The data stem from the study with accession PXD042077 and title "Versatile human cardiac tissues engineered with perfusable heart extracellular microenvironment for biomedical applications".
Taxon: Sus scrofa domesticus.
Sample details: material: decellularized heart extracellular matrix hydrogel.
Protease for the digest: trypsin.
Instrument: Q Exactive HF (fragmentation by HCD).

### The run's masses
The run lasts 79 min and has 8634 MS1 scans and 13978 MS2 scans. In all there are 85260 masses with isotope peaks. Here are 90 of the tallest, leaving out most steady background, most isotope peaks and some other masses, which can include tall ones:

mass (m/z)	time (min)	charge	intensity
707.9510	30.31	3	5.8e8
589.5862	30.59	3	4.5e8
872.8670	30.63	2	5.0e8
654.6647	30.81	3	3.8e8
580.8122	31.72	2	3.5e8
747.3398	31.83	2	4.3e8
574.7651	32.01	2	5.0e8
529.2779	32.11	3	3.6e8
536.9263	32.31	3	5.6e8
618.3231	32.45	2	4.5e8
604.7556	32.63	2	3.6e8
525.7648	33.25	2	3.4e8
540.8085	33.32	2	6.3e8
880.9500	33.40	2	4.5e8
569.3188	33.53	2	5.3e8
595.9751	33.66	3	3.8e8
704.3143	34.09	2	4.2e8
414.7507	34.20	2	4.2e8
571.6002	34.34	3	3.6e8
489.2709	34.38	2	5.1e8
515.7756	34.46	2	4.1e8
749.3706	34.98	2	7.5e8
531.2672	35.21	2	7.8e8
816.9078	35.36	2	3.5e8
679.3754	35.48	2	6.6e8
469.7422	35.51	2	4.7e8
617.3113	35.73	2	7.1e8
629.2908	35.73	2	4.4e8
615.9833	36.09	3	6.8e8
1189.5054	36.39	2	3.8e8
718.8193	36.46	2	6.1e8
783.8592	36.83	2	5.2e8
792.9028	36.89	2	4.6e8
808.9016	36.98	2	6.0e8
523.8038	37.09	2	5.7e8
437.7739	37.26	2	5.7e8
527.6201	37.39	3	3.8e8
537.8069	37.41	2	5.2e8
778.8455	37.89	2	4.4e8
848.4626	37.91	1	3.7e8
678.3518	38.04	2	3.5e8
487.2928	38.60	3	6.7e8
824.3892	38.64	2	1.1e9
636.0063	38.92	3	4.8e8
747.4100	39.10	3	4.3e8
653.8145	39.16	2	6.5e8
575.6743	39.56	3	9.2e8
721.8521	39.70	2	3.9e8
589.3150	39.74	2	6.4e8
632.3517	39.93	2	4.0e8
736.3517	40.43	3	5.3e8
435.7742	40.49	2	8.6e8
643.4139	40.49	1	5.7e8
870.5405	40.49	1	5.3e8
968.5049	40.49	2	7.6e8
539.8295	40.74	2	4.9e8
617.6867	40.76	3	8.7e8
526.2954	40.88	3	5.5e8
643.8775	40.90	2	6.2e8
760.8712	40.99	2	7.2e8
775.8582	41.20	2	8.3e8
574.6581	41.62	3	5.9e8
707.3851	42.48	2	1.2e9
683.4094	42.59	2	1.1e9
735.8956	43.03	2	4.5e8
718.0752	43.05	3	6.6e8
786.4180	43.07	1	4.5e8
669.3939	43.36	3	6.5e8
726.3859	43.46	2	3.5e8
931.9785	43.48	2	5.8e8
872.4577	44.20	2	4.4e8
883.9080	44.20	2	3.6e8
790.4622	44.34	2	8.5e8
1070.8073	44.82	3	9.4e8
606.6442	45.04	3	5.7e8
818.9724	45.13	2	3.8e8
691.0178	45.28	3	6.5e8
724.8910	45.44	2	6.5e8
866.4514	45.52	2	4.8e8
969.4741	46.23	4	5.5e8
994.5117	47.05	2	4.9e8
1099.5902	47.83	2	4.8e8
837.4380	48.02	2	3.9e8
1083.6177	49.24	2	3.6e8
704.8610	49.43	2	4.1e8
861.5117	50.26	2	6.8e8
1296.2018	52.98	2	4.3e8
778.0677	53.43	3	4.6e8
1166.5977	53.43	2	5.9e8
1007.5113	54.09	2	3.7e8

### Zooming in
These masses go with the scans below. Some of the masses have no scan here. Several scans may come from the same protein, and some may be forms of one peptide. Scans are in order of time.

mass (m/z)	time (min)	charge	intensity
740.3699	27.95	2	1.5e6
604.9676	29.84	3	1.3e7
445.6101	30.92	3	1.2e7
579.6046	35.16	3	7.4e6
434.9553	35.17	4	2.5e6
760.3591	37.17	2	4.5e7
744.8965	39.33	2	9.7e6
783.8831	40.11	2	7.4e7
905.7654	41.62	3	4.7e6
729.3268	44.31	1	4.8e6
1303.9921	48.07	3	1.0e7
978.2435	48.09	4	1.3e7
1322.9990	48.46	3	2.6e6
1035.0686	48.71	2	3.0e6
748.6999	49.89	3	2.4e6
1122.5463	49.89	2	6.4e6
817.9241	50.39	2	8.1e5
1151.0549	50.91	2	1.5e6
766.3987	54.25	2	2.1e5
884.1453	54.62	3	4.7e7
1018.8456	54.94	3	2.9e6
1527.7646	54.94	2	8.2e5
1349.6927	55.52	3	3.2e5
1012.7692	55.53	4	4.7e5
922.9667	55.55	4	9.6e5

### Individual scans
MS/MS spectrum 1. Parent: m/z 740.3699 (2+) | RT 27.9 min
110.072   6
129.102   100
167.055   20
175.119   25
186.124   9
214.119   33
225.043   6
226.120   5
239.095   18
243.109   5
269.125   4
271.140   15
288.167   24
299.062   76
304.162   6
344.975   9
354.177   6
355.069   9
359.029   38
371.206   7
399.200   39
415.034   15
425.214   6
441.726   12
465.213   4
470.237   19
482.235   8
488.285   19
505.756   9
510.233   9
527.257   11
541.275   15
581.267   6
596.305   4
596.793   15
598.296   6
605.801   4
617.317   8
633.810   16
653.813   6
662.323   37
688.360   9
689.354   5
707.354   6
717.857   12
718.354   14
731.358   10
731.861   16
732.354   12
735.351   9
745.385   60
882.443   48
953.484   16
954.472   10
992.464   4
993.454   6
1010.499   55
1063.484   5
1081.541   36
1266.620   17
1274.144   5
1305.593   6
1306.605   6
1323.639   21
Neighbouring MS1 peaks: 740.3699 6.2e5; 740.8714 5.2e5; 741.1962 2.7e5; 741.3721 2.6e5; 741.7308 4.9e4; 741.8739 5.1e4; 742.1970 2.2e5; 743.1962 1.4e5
Proposed peptide: no reliable match

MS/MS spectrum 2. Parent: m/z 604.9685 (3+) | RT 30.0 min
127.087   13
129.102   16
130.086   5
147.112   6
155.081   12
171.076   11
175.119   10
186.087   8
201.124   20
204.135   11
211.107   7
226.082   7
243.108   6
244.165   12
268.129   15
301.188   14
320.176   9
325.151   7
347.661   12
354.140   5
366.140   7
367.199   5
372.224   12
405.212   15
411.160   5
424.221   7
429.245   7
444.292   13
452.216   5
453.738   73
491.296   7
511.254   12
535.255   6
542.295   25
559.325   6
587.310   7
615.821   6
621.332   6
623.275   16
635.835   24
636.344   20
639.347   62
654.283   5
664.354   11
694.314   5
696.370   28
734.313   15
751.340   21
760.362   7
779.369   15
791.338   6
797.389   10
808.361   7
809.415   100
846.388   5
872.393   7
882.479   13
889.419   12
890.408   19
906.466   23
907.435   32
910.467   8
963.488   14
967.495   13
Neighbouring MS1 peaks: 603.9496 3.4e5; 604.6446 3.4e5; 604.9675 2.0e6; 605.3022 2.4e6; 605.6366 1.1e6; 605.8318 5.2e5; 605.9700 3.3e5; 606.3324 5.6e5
Proposed peptide: none found

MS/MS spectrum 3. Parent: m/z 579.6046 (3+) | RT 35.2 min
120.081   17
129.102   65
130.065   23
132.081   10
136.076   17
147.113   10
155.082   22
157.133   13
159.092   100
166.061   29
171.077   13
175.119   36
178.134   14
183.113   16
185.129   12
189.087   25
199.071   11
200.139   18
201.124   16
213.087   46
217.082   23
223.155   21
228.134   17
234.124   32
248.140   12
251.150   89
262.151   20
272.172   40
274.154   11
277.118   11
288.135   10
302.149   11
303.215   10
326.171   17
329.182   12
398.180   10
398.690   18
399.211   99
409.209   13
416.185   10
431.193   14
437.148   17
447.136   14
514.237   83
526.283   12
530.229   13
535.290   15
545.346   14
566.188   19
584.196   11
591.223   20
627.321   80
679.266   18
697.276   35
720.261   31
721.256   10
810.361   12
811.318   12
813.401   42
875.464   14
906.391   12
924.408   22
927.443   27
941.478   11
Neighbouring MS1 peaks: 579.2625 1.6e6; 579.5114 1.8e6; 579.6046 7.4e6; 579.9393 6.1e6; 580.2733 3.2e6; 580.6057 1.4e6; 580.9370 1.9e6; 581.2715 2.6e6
Proposed peptide: LHTDDDLNWLDHSR
Match probability: 0.99
Alternatives: none in contention
From: Talin 2 (TLN2, A0A8D1AWZ4)
Ions assigned: 175.119 y_1, 262.151 y_2, 399.211 y_3, 514.237 y_4, 627.321 y_5, 813.401 y_6, 927.443 y_7, 251.150 b_2, 697.276 b_6, 810.361 b_7, 924.408 b_8, 398.690 y_6-NH3^2+, 679.266 b_6-H2O, 906.391 b_8-H2O, 223.155 a_2, 189.087 int. TD-CO, 199.071 int. TD-H2O, 200.139 int. LN-CO, 217.082 int. TD, 228.134 int. LN, 447.136 int. TDDD, 159.092 Imm-W

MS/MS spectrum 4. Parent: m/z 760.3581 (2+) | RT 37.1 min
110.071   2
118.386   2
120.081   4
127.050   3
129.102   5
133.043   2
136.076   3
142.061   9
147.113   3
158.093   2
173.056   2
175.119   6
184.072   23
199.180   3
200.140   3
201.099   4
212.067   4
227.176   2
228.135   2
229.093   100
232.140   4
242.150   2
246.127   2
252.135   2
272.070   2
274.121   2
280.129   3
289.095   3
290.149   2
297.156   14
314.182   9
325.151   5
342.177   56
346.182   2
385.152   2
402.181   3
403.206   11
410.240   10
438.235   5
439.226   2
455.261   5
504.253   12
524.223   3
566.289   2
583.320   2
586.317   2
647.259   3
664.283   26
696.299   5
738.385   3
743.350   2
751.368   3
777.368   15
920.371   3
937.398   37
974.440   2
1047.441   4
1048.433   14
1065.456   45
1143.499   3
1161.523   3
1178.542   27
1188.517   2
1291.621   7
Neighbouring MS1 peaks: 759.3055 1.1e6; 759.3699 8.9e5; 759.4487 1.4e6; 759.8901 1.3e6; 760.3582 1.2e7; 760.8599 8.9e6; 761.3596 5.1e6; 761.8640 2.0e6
Proposed peptide: unassigned

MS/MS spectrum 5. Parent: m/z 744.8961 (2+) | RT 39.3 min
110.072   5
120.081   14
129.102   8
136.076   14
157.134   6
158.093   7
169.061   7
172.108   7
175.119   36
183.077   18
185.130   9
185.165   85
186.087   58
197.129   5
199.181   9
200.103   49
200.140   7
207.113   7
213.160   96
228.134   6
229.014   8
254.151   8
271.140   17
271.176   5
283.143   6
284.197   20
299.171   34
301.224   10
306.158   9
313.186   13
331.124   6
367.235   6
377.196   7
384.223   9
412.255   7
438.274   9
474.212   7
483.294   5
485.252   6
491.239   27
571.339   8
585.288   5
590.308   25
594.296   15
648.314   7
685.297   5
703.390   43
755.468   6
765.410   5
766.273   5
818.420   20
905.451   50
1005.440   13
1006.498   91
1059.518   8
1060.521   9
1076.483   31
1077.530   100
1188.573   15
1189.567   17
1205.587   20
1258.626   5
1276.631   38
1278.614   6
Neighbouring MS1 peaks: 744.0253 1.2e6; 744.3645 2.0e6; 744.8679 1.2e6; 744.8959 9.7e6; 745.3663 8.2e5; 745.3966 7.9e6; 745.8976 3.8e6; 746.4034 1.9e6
Proposed peptide: VLAQATSDLVNAMR
Match probability: 0.99
Alternatives: none in contention
From: Talin 2 (TLN2, A0A8D1AWZ4)
Ions assigned: 175.119 y_1, 306.158 y_2, 377.196 y_3, 491.239 y_4, 590.308 y_5, 703.390 y_6, 818.420 y_7, 905.451 y_8, 1006.498 y_9, 1077.530 y_10, 1205.587 y_11, 1276.631 y_12, 213.160 b_2, 284.197 b_3, 412.255 b_4, 483.294 b_5, 158.093 y_1-NH3, 474.212 y_4-NH3, 1059.518 y_10-H2O, 1188.573 y_11-NH3, 594.296 y_11-H2O^2+, 1258.626 y_12-H2O, 185.165 a_2, 157.134 int. LA-CO, 172.108 int. AQ-CO, 185.130 int. LA, 200.103 int. AQ, 271.140 int. AQA, 313.186 int. LAQ, 384.223 int. LAQA, 1060.521 y_10-H2O isotope
Likely co-fragmented peptide: ANLLANNEYYFR [z=2] - 186.087 b_2, 299.171 b_3, 485.252 y_3, 648.314 y_4, 1005.440 y_7, 1076.483 y_8, 1189.567 y_9

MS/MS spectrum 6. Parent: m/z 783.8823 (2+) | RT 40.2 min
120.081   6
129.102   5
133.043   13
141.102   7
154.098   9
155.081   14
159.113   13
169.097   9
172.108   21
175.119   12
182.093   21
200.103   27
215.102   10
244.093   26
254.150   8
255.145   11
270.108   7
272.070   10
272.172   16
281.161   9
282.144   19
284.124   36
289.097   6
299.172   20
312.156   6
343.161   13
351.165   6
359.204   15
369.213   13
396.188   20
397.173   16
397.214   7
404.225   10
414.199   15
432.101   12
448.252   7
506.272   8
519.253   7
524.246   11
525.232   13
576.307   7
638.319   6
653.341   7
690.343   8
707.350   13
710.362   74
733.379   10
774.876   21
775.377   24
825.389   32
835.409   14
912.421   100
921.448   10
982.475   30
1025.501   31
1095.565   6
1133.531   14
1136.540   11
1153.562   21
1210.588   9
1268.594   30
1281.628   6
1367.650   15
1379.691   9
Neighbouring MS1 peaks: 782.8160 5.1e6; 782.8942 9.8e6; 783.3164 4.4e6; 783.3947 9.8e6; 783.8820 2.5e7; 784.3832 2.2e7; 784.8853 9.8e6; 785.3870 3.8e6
Proposed peptide: unknown

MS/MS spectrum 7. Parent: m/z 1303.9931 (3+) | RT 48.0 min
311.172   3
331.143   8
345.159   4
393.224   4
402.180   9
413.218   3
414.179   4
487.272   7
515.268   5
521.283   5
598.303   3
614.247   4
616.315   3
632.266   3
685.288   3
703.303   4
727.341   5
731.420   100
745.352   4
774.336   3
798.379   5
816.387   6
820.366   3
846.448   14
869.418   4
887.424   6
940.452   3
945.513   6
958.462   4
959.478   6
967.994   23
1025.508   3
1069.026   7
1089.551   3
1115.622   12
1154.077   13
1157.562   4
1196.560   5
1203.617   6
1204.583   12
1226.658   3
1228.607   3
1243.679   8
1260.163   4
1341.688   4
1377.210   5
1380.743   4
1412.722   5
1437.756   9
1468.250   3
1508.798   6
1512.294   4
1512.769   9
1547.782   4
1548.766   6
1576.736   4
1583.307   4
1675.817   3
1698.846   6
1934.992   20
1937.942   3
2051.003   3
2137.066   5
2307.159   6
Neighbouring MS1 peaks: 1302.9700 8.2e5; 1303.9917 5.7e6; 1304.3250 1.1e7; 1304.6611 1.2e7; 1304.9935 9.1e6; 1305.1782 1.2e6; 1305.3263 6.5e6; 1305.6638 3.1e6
Proposed peptide: ALC(cam)GLTEAAAQAAYLVGISDPNSQAGHQGLVDPIQFAR
Match probability: 0.99
Alternatives: none in contention
From: Talin 2 (TLN2, A0A8D1AWZ4)
Ions assigned: 393.224 y_3, 521.283 y_4, 731.420 y_6, 846.448 y_7, 945.513 y_8, 1115.622 y_10, 1243.679 y_11, 1380.743 y_12, 1437.756 y_13, 1508.798 y_14, 1934.992 y_18, 967.994 y_18^2+, 1025.508 y_19^2+, 2137.066 y_20, 1069.026 y_20^2+, 2307.159 y_22, 1154.077 y_22^2+, 1203.617 y_23^2+, 1260.163 y_24^2+, 1341.688 y_25^2+, 1377.210 y_26^2+, 1412.722 y_27^2+, 1547.782 y_30^2+, 1583.307 y_31^2+, 345.159 b_3, 402.180 b_4, 515.268 b_5, 616.315 b_6, 745.352 b_7, 816.387 b_8, 887.424 b_9, 958.462 b_10, 1157.562 b_12, 1228.607 b_13, 1226.658 y_11-NH3, 959.478 y_18-NH3^2+, 1468.250 y_28-NH3^2+, 598.303 b_6-H2O, 727.341 b_7-H2O, 798.379 b_8-H2O, 869.418 b_9-H2O, 940.452 b_10-H2O, 487.272 a_5, 331.143 int. LC(cam)G

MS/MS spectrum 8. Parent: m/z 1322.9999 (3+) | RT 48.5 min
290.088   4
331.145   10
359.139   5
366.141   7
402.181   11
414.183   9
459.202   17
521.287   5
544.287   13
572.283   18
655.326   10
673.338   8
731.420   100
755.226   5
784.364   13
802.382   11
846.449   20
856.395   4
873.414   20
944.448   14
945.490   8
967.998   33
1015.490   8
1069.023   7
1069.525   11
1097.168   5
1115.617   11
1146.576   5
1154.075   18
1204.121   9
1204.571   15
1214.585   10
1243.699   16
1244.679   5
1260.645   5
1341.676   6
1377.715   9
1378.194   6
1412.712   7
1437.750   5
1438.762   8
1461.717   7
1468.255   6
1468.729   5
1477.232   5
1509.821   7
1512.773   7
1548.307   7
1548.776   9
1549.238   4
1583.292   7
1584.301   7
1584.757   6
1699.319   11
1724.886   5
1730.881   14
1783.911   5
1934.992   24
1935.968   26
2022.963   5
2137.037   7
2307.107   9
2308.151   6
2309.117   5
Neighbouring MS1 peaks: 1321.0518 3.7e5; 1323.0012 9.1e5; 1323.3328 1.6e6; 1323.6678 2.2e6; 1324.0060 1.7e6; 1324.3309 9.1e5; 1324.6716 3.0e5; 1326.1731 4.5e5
Against scan 7, the neutral mass is about 57.02 Da heavier. The peaks in common include scan 7's y_18, y_18^2+, y_20, y_20^2+, y_22^2+, y_25^2+, y_27^2+ and y_31^2+. Moved by the same mass: scan 7's b_3 to 402.181, b_4 to 459.202, b_5 to 572.283, b_6 to 673.338, b_7 to 802.382.
Proposed peptide: (cam)-ALC(cam)GLTEAAAQAAYLVGISDPNSQAGHQGLVDPIQFAR
Match probability: 0.75
Alternatives: none in contention
From: Talin 2 (TLN2, A0A8D1AWZ4), if the peptide is right
Ions assigned: 521.287 y_4, 731.420 y_6, 846.449 y_7, 1115.617 y_10, 1243.699 y_11, 1437.750 y_13, 1934.992 y_18, 967.998 y_18^2+, 2137.037 y_20, 1069.023 y_20^2+, 2307.107 y_22, 1154.075 y_22^2+, 1341.676 y_25^2+, 1412.712 y_27^2+, 1583.292 y_31^2+, 402.181 b_3, 459.202 b_4, 572.283 b_5, 673.338 b_6, 802.382 b_7, 873.414 b_8, 944.448 b_9, 1015.490 b_10, 1214.585 b_12, 1468.255 y_28-NH3^2+, 655.326 b_6-H2O, 784.364 b_7-H2O, 544.287 a_5, 331.145 int. LC(cam)G, 1069.525 y_20^2+ isotope, 1438.762 y_13 isotope

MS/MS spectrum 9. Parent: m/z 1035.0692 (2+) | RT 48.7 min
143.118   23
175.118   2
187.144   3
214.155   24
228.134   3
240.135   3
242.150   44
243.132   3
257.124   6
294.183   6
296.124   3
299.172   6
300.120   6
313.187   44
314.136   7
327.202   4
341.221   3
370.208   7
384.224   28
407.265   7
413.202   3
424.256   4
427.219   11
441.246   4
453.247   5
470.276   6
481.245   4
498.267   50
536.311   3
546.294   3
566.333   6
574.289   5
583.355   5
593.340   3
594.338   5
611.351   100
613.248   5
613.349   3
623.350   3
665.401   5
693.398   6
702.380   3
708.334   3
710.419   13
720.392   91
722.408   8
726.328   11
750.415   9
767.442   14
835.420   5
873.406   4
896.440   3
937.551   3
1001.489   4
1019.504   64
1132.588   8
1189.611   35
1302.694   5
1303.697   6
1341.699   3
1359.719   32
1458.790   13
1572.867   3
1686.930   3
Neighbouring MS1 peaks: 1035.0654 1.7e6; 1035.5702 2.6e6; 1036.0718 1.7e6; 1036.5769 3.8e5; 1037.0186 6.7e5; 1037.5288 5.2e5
Proposed peptide: (cam)-IAAANLVGIGLPSDPSELFK
Match probability: 0.75
Alternatives: none in contention
From: Myomesin 2 (MYOM2, A0A8D1E6J6), if the peptide is right
Ions assigned: 294.183 y_2, 407.265 y_3, 536.311 y_4, 720.392 y_6, 835.420 y_7, 1019.504 y_9, 1132.588 y_10, 1189.611 y_11, 1302.694 y_12, 1359.719 y_13, 1458.790 y_14, 242.150 b_2, 313.187 b_3, 384.224 b_4, 498.267 b_5, 611.351 b_6, 710.419 b_7, 767.442 b_8, 937.551 b_10, 702.380 y_6-H2O, 1001.489 y_9-H2O, 1341.699 y_13-H2O, 481.245 b_5-NH3, 593.340 b_6-H2O, 693.398 b_7-NH3, 750.415 b_8-NH3, 143.118 a_1, 214.155 a_2, 470.276 a_5, 583.355 a_6, 228.134 int. NL, 243.132 int. EL, 257.124 int. AAN, 296.124 int. PSE-H2O, 299.172 int. ANL, 300.120 int. PSD, 314.136 int. PSE, 327.202 int. NLV, 341.221 int. GIGL, 370.208 int. AANL, 413.202 int. LPSD, 427.219 int. PSEL, 574.289 int. PSELF, 613.248 int. PSDPSE, 1303.697 y_12 isotope

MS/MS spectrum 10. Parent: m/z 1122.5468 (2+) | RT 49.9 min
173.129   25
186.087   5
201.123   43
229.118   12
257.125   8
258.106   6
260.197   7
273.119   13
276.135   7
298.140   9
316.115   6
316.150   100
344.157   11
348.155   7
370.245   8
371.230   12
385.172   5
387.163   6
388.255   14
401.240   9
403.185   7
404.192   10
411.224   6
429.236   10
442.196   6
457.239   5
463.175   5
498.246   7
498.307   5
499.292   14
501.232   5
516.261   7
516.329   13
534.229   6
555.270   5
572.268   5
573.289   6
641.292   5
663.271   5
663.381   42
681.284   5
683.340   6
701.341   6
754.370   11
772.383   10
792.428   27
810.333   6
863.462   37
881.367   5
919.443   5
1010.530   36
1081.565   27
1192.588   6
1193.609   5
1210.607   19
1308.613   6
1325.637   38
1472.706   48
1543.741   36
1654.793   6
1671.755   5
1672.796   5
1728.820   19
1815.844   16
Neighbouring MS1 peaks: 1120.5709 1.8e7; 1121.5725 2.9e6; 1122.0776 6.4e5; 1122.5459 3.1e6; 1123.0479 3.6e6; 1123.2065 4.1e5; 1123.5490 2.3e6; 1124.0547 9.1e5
Proposed peptide: SLDLSGQAFDEAFAEFQQLK
Match probability: 0.99
Alternatives: none in contention
From: Myomesin 2 (MYOM2, A0A8D1E6J6)
Ions assigned: 260.197 y_2, 388.255 y_3, 663.381 y_5, 792.428 y_6, 863.462 y_7, 1010.530 y_8, 1081.565 y_9, 1210.607 y_10, 1325.637 y_11, 1472.706 y_12, 1543.741 y_13, 1728.820 y_15, 1815.844 y_16, 201.123 b_2, 316.150 b_3, 429.236 b_4, 516.261 b_5, 573.289 b_6, 701.341 b_7, 772.383 b_8, 919.443 b_9, 370.245 y_3-H2O, 371.230 y_3-NH3, 499.292 y_4-NH3, 1308.613 y_11-NH3, 298.140 b_3-H2O, 411.224 b_4-H2O, 683.340 b_7-H2O, 754.370 b_8-H2O, 173.129 a_2, 401.240 a_4, 186.087 int. GQ, 229.118 int. LD, 257.125 int. QQ, 273.119 int. SGQ, 276.135 int. FQ, 316.115 int. DEA, 344.157 int. SGQA, 348.155 int. EAF, 404.192 int. FQQ

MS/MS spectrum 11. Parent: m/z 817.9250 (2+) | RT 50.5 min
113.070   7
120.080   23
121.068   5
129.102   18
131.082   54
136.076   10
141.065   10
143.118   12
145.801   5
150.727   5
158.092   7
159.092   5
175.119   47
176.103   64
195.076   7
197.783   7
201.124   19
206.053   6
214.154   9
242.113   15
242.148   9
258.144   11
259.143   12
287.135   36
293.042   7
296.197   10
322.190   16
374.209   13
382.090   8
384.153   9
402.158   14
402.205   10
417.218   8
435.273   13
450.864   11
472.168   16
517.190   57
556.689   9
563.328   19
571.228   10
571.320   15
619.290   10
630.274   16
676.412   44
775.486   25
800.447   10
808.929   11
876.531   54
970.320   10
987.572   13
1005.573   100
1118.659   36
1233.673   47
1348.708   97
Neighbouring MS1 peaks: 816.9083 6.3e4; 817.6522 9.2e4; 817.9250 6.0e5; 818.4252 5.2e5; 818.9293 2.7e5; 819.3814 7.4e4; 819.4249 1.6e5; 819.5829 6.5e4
Proposed peptide: (cam)-TQDDIETVLQLFR
Match probability: 0.70
Alternatives: none in contention
From: KN motif and ankyrin repeat domain-containing protein 2 (KANK2, A0A4X1VJ09), if the peptide is right
Ions assigned: 175.119 y_1, 322.190 y_2, 435.273 y_3, 563.328 y_4, 676.412 y_5, 775.486 y_6, 876.531 y_7, 1005.573 y_8, 1118.659 y_9, 1233.673 y_10, 1348.708 y_11, 287.135 b_2, 402.158 b_3, 517.190 b_4, 630.274 b_5, 158.092 y_1-NH3, 987.572 y_8-H2O, 384.153 b_3-H2O, 131.082 a_1, 259.143 a_2, 808.929 parent-H2O^2+, 201.124 int. TV, 214.154 int. LQ-CO, 242.148 int. LQ, 120.080 Imm-F

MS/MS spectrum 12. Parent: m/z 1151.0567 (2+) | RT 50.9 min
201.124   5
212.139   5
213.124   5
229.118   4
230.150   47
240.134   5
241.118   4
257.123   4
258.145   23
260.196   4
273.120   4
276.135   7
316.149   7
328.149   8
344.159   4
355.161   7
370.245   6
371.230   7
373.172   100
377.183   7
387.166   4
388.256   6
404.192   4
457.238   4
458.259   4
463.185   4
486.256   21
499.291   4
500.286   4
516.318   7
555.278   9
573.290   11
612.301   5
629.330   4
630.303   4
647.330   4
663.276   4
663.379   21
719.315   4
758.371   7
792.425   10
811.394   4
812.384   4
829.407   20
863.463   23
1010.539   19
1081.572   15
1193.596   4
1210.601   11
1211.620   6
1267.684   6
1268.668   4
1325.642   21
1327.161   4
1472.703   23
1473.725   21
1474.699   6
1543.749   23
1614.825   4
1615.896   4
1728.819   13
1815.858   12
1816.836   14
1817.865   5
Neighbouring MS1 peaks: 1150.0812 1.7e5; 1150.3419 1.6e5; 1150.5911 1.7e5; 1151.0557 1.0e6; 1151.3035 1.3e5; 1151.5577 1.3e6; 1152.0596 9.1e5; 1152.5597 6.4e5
Relative to scan 10, the neutral mass is about 57.02 Da heavier. Shared peaks include that scan's y_8, y_9, y_10, y_11, y_12, y_13, y_15 and y_16. Moved by the same mass: scan 10's b_2 to 258.145, b_3 to 373.172, b_4 to 486.256, b_5 to 573.290, b_6 to 630.303.
Proposed peptide: (cam)-SLDLSGQAFDEAFAEFQQLK
Match probability: 0.70
Alternatives: none in contention
From: Myomesin 2 (MYOM2, A0A8D1E6J6), if the peptide is right
Ions assigned: 260.196 y_2, 388.256 y_3, 516.318 y_4, 663.379 y_5, 792.425 y_6, 863.463 y_7, 1010.539 y_8, 1081.572 y_9, 1210.601 y_10, 1325.642 y_11, 1472.703 y_12, 1543.749 y_13, 1728.819 y_15, 1815.858 y_16, 258.145 b_2, 373.172 b_3, 486.256 b_4, 573.290 b_5, 630.303 b_6, 758.371 b_7, 829.407 b_8, 370.245 y_3-H2O, 371.230 y_3-NH3, 499.291 y_4-NH3, 1193.596 y_10-NH3, 240.134 b_2-H2O, 355.161 b_3-H2O, 555.278 b_5-H2O, 612.301 b_6-H2O, 811.394 b_8-H2O, 812.384 b_8-NH3, 230.150 a_2, 458.259 a_4, 201.124 int. LS, 229.118 int. LD, 257.123 int. QQ, 273.120 int. SGQ, 276.135 int. FQ, 316.149 int. DLS, 344.159 int. SGQA, 404.192 int. FQQ, 463.185 int. AFDE

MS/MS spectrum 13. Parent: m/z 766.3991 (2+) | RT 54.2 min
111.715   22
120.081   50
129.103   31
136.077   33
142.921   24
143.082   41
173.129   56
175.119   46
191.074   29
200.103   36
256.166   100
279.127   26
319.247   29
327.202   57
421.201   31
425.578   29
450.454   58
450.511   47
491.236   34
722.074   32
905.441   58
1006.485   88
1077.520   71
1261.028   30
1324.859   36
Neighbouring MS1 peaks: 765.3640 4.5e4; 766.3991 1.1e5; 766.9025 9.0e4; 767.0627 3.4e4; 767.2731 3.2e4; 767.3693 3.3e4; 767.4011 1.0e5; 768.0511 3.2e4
Relative to scan 5, this peptide measures about 43.01 Da heavier. Shared peaks include that scan's y_1, y_4, y_8, y_9 and y_10. Shifted by that mass: scan 5's b_2 to 256.166, b_3 to 327.202.
Proposed peptide: (carb)-VLAQATSDLVNAMR
Match probability: 0.85
Alternatives: none in contention
From: Talin 2 (TLN2, A0A8D1AWZ4)
Ions assigned: 175.119 y_1, 491.236 y_4, 905.441 y_8, 1006.485 y_9, 1077.520 y_10, 143.082 b_1, 256.166 b_2, 327.202 b_3, 200.103 int. AQ

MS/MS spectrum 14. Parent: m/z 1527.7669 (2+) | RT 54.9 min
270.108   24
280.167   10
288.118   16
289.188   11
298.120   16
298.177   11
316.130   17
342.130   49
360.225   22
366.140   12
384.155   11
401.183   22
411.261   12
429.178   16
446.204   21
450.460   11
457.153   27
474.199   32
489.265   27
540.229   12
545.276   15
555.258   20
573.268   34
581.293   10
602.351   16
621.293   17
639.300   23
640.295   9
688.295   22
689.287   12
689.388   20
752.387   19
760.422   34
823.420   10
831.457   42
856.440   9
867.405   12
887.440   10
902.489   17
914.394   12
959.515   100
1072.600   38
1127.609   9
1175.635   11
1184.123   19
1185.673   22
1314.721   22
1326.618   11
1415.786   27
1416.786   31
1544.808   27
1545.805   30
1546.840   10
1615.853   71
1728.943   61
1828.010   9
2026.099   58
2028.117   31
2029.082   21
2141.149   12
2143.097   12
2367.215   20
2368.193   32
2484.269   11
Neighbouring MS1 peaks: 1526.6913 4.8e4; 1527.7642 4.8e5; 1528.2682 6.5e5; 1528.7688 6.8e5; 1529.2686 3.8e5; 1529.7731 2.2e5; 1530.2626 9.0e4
Proposed peptide: GTEWVDPEDPTVIAETELLGAAASIEAAAK
Match probability: 0.99
Alternatives: none in contention
From: Talin 2 (TLN2, A0A8D1AWZ4)
Ions assigned: 289.188 y_3, 360.225 y_4, 489.265 y_5, 602.351 y_6, 689.388 y_7, 760.422 y_8, 831.457 y_9, 902.489 y_10, 959.515 y_11, 1072.600 y_12, 1185.673 y_13, 1314.721 y_14, 1415.786 y_15, 1544.808 y_16, 1615.853 y_17, 1728.943 y_18, 1828.010 y_19, 2026.099 y_21, 2141.149 y_22, 2367.215 y_24, 1184.123 y_24^2+, 288.118 b_3, 474.199 b_4, 573.268 b_5, 688.295 b_6, 914.394 b_8, 270.108 b_3-H2O, 555.258 b_5-H2O, 446.204 a_4, 545.276 a_5, 280.167 int. PTV-H2O, 298.120 int. EW-H2O, 298.177 int. PTV, 316.130 int. EW, 342.130 int. DPE, 401.183 int. WVD, 411.261 int. PTVI, 540.229 int. PEDPT, 639.300 int. PEDPTV, 1416.786 y_15 isotope, 1545.805 y_16 isotope

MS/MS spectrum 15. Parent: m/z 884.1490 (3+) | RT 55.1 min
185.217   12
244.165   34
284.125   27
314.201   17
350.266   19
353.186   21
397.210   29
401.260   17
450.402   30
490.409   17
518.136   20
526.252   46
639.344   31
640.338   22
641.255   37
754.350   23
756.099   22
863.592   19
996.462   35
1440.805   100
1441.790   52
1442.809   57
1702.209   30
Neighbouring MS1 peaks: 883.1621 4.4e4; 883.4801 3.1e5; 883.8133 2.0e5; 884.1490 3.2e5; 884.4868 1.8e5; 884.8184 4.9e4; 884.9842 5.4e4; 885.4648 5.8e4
Proposed peptide: LGPEENSTAVLVIPEPYVDPARKR
Match probability: 0.45
Alternatives: none in contention
From: Programmed cell death 1 ligand 1 (CD274, A0A0B8RT47), if the peptide is right
Ions assigned: 314.201 y_5^2+, 1440.805 y_12, 397.210 b_4, 526.252 b_5, 284.125 int. GPE

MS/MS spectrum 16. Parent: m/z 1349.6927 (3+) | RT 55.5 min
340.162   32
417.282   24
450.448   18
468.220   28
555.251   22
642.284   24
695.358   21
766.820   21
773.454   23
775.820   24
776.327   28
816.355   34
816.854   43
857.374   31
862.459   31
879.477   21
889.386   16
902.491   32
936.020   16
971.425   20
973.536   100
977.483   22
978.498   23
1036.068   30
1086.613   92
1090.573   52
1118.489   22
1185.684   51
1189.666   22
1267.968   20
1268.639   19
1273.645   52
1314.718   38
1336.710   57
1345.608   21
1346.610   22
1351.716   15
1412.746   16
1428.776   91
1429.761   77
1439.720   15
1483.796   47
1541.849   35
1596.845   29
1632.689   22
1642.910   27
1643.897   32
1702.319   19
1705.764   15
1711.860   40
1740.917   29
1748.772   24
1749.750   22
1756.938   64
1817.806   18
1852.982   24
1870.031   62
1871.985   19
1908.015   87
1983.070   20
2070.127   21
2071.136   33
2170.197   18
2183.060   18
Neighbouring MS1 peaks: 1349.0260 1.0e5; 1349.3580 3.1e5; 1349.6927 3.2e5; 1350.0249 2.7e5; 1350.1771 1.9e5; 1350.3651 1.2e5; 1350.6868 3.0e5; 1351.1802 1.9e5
Proposed peptide: NLPGGQQSSSQNFSEDTVVSILNTINEVIAENLEAAKK as its M+2 isotope
Match probability: 0.80
Alternatives: NLPGGQQSSSQNFSEDTVVSILN(deam)TINEVIAENLEAAKK as its M+1 isotope (confidence 0.05)
Deamidation and a 13C precursor both add about 1 Da.
From: Catenin delta 1 (CTNND1, A0A5G2QJC4)
Ions assigned under the best match: 417.282 y_4, 773.454 y_7, 902.491 y_8, 973.536 y_9, 1086.613 y_10, 1185.684 y_11, 1314.718 y_12, 1428.776 y_13, 1541.849 y_14, 1642.910 y_15, 1756.938 y_16, 1870.031 y_17, 2070.127 y_19, 695.358 b_7, 1345.608 b_13, 1852.982 y_17-NH3, 340.162 int. PGGQ, 468.220 int. PGGQQ, 555.251 int. PGGQQS, 1346.610 b_13 isotope, 2071.136 y_19 isotope

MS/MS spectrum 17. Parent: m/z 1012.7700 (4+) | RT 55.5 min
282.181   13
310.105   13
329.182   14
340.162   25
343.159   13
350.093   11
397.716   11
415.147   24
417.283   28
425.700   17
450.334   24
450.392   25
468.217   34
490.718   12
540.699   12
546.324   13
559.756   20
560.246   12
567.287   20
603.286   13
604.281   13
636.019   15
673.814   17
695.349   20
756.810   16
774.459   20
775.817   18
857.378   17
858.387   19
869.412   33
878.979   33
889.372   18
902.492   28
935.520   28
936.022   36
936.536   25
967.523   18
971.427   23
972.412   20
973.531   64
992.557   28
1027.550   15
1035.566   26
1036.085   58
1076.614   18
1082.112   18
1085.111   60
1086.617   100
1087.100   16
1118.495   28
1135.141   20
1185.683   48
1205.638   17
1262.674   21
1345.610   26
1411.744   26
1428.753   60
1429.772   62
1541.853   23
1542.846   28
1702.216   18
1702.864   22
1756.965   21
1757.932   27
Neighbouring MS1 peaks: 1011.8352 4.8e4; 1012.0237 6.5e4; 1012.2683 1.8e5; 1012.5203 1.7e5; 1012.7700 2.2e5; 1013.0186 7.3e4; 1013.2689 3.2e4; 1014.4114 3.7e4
Proposed peptide: NLPGGQQSSSQNFSEDTVVSILNTINEVIAENLEAAKK as its M+3 isotope
Match probability: 0.90
Alternatives: none in contention
From: Catenin delta 1 (CTNND1, A0A5G2QJC4)
Ions assigned: 417.283 y_4, 546.324 y_5, 902.492 y_8, 973.531 y_9, 1086.617 y_10, 1185.683 y_11, 1428.753 y_13, 1541.853 y_14, 1756.965 y_16, 878.979 y_16^2+, 935.520 y_17^2+, 1035.566 y_19^2+, 1085.111 y_20^2+, 567.287 b_6, 695.349 b_7, 869.412 b_9, 1345.610 b_13, 1411.744 y_13-NH3, 329.182 int. LNT, 340.162 int. PGGQ, 343.159 int. NEV, 468.217 int. PGGQQ, 936.022 y_17^2+ isotope, 1542.846 y_14 isotope

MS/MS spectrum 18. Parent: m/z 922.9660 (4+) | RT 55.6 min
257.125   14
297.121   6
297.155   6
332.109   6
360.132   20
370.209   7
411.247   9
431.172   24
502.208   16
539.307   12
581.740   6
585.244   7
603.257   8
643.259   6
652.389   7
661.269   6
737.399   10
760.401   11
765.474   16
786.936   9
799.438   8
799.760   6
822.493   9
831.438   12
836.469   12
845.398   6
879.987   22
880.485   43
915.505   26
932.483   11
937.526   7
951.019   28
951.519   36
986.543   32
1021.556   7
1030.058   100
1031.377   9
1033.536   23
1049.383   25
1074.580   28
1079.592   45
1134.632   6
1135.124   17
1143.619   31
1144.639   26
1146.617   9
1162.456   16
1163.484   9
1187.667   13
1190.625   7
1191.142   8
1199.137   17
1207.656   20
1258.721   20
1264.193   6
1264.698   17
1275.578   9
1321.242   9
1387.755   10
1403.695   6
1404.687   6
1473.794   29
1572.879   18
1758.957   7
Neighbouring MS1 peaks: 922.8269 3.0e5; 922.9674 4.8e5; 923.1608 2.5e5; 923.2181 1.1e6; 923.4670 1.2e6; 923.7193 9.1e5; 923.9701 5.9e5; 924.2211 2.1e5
Proposed peptide: AC(cam)QAATDDSELLQQVSAAASVVSQALHD(cam)LLQHVR
Match probability: 0.40
Alternatives: AC(cam)QAATDDSELLQQVSAAASVVSQALH(cam)DLLQHVR (confidence 0.30)
Same sequence; the site is what is uncertain.
From: Talin 2 (TLN2, A0A8D1AWZ4), if the peptide is right
Ions assigned under the best match: 411.247 y_3, 539.307 y_4, 652.389 y_5, 765.474 y_6, 937.526 y_7, 1074.580 y_8, 1187.667 y_9, 1473.794 y_12, 737.399 y_12^2+, 1572.879 y_13, 786.936 y_13^2+, 836.469 y_14^2+, 1758.957 y_15, 879.987 y_15^2+, 915.505 y_16^2+, 951.019 y_17^2+, 986.543 y_18^2+, 1030.058 y_19^2+, 1079.592 y_20^2+, 1143.619 y_21^2+, 1207.656 y_22^2+, 1264.193 y_23^2+, 360.132 b_3, 431.172 b_4, 502.208 b_5, 603.257 b_6, 1049.383 b_10, 1162.456 b_11, 1021.556 y_19-NH3^2+, 1199.137 y_22-NH3^2+, 585.244 b_6-H2O, 1031.377 b_10-H2O, 257.125 int. QQ, 332.109 int. TDD, 370.209 int. LQQ, 880.485 y_15^2+ isotope, 951.519 y_17^2+ isotope, 1264.698 y_23^2+ isotope

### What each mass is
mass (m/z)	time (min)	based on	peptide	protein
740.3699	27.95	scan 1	no label	-
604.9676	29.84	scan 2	no label	-
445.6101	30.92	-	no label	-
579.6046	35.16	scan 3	LHTDDDLNWLDHSR	TLN2
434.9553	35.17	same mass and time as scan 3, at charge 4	LHTDDDLNWLDHSR	TLN2
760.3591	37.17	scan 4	no label	-
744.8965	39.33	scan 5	VLAQATSDLVNAMR	TLN2
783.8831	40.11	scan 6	no label	-
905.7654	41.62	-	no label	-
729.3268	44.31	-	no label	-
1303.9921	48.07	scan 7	ALC(cam)GLTEAAAQAAYLVGISDPNSQAGHQGLVDPIQFAR	TLN2
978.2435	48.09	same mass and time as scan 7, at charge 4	ALC(cam)GLTEAAAQAAYLVGISDPNSQAGHQGLVDPIQFAR	TLN2
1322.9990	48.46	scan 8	(cam)-ALC(cam)GLTEAAAQAAYLVGISDPNSQAGHQGLVDPIQFAR (uncertain)	TLN2, if the peptide is right
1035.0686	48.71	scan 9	(cam)-IAAANLVGIGLPSDPSELFK (uncertain)	MYOM2, if the peptide is right
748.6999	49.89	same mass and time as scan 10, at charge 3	SLDLSGQAFDEAFAEFQQLK	MYOM2
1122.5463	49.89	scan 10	SLDLSGQAFDEAFAEFQQLK	MYOM2
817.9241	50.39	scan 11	(cam)-TQDDIETVLQLFR (uncertain)	KANK2, if the peptide is right
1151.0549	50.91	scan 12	(cam)-SLDLSGQAFDEAFAEFQQLK (uncertain)	MYOM2, if the peptide is right
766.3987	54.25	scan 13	(carb)-VLAQATSDLVNAMR	TLN2
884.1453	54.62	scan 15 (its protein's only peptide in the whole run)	LGPEENSTAVLVIPEPYVDPARKR (only a guess)	CD274, if the peptide is right (rests on one peptide)
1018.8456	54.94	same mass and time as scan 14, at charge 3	GTEWVDPEDPTVIAETELLGAAASIEAAAK	TLN2
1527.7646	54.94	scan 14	GTEWVDPEDPTVIAETELLGAAASIEAAAK	TLN2
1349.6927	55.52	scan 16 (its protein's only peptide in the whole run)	NLPGGQQSSSQNFSEDTVVSILNTINEVIAENLEAAKK as its M+2 isotope (uncertain)	CTNND1 (rests on one peptide)
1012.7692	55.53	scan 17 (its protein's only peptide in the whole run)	NLPGGQQSSSQNFSEDTVVSILNTINEVIAENLEAAKK as its M+3 isotope	CTNND1 (rests on one peptide)
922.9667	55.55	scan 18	AC(cam)QAATDDSELLQQVSAAASVVSQALHD(cam)LLQHVR (only a guess)	TLN2, if the peptide is right

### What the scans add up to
- Scans 3, 5, 7, 13 and 14: 4 peptides of Talin 2 (TLN2, A0A8D1AWZ4). These scans cover residues 167-180, 831-844, 1434-1471 and 2293-2322 of its 2542 residues. Scans 8 and 18 may belong here too.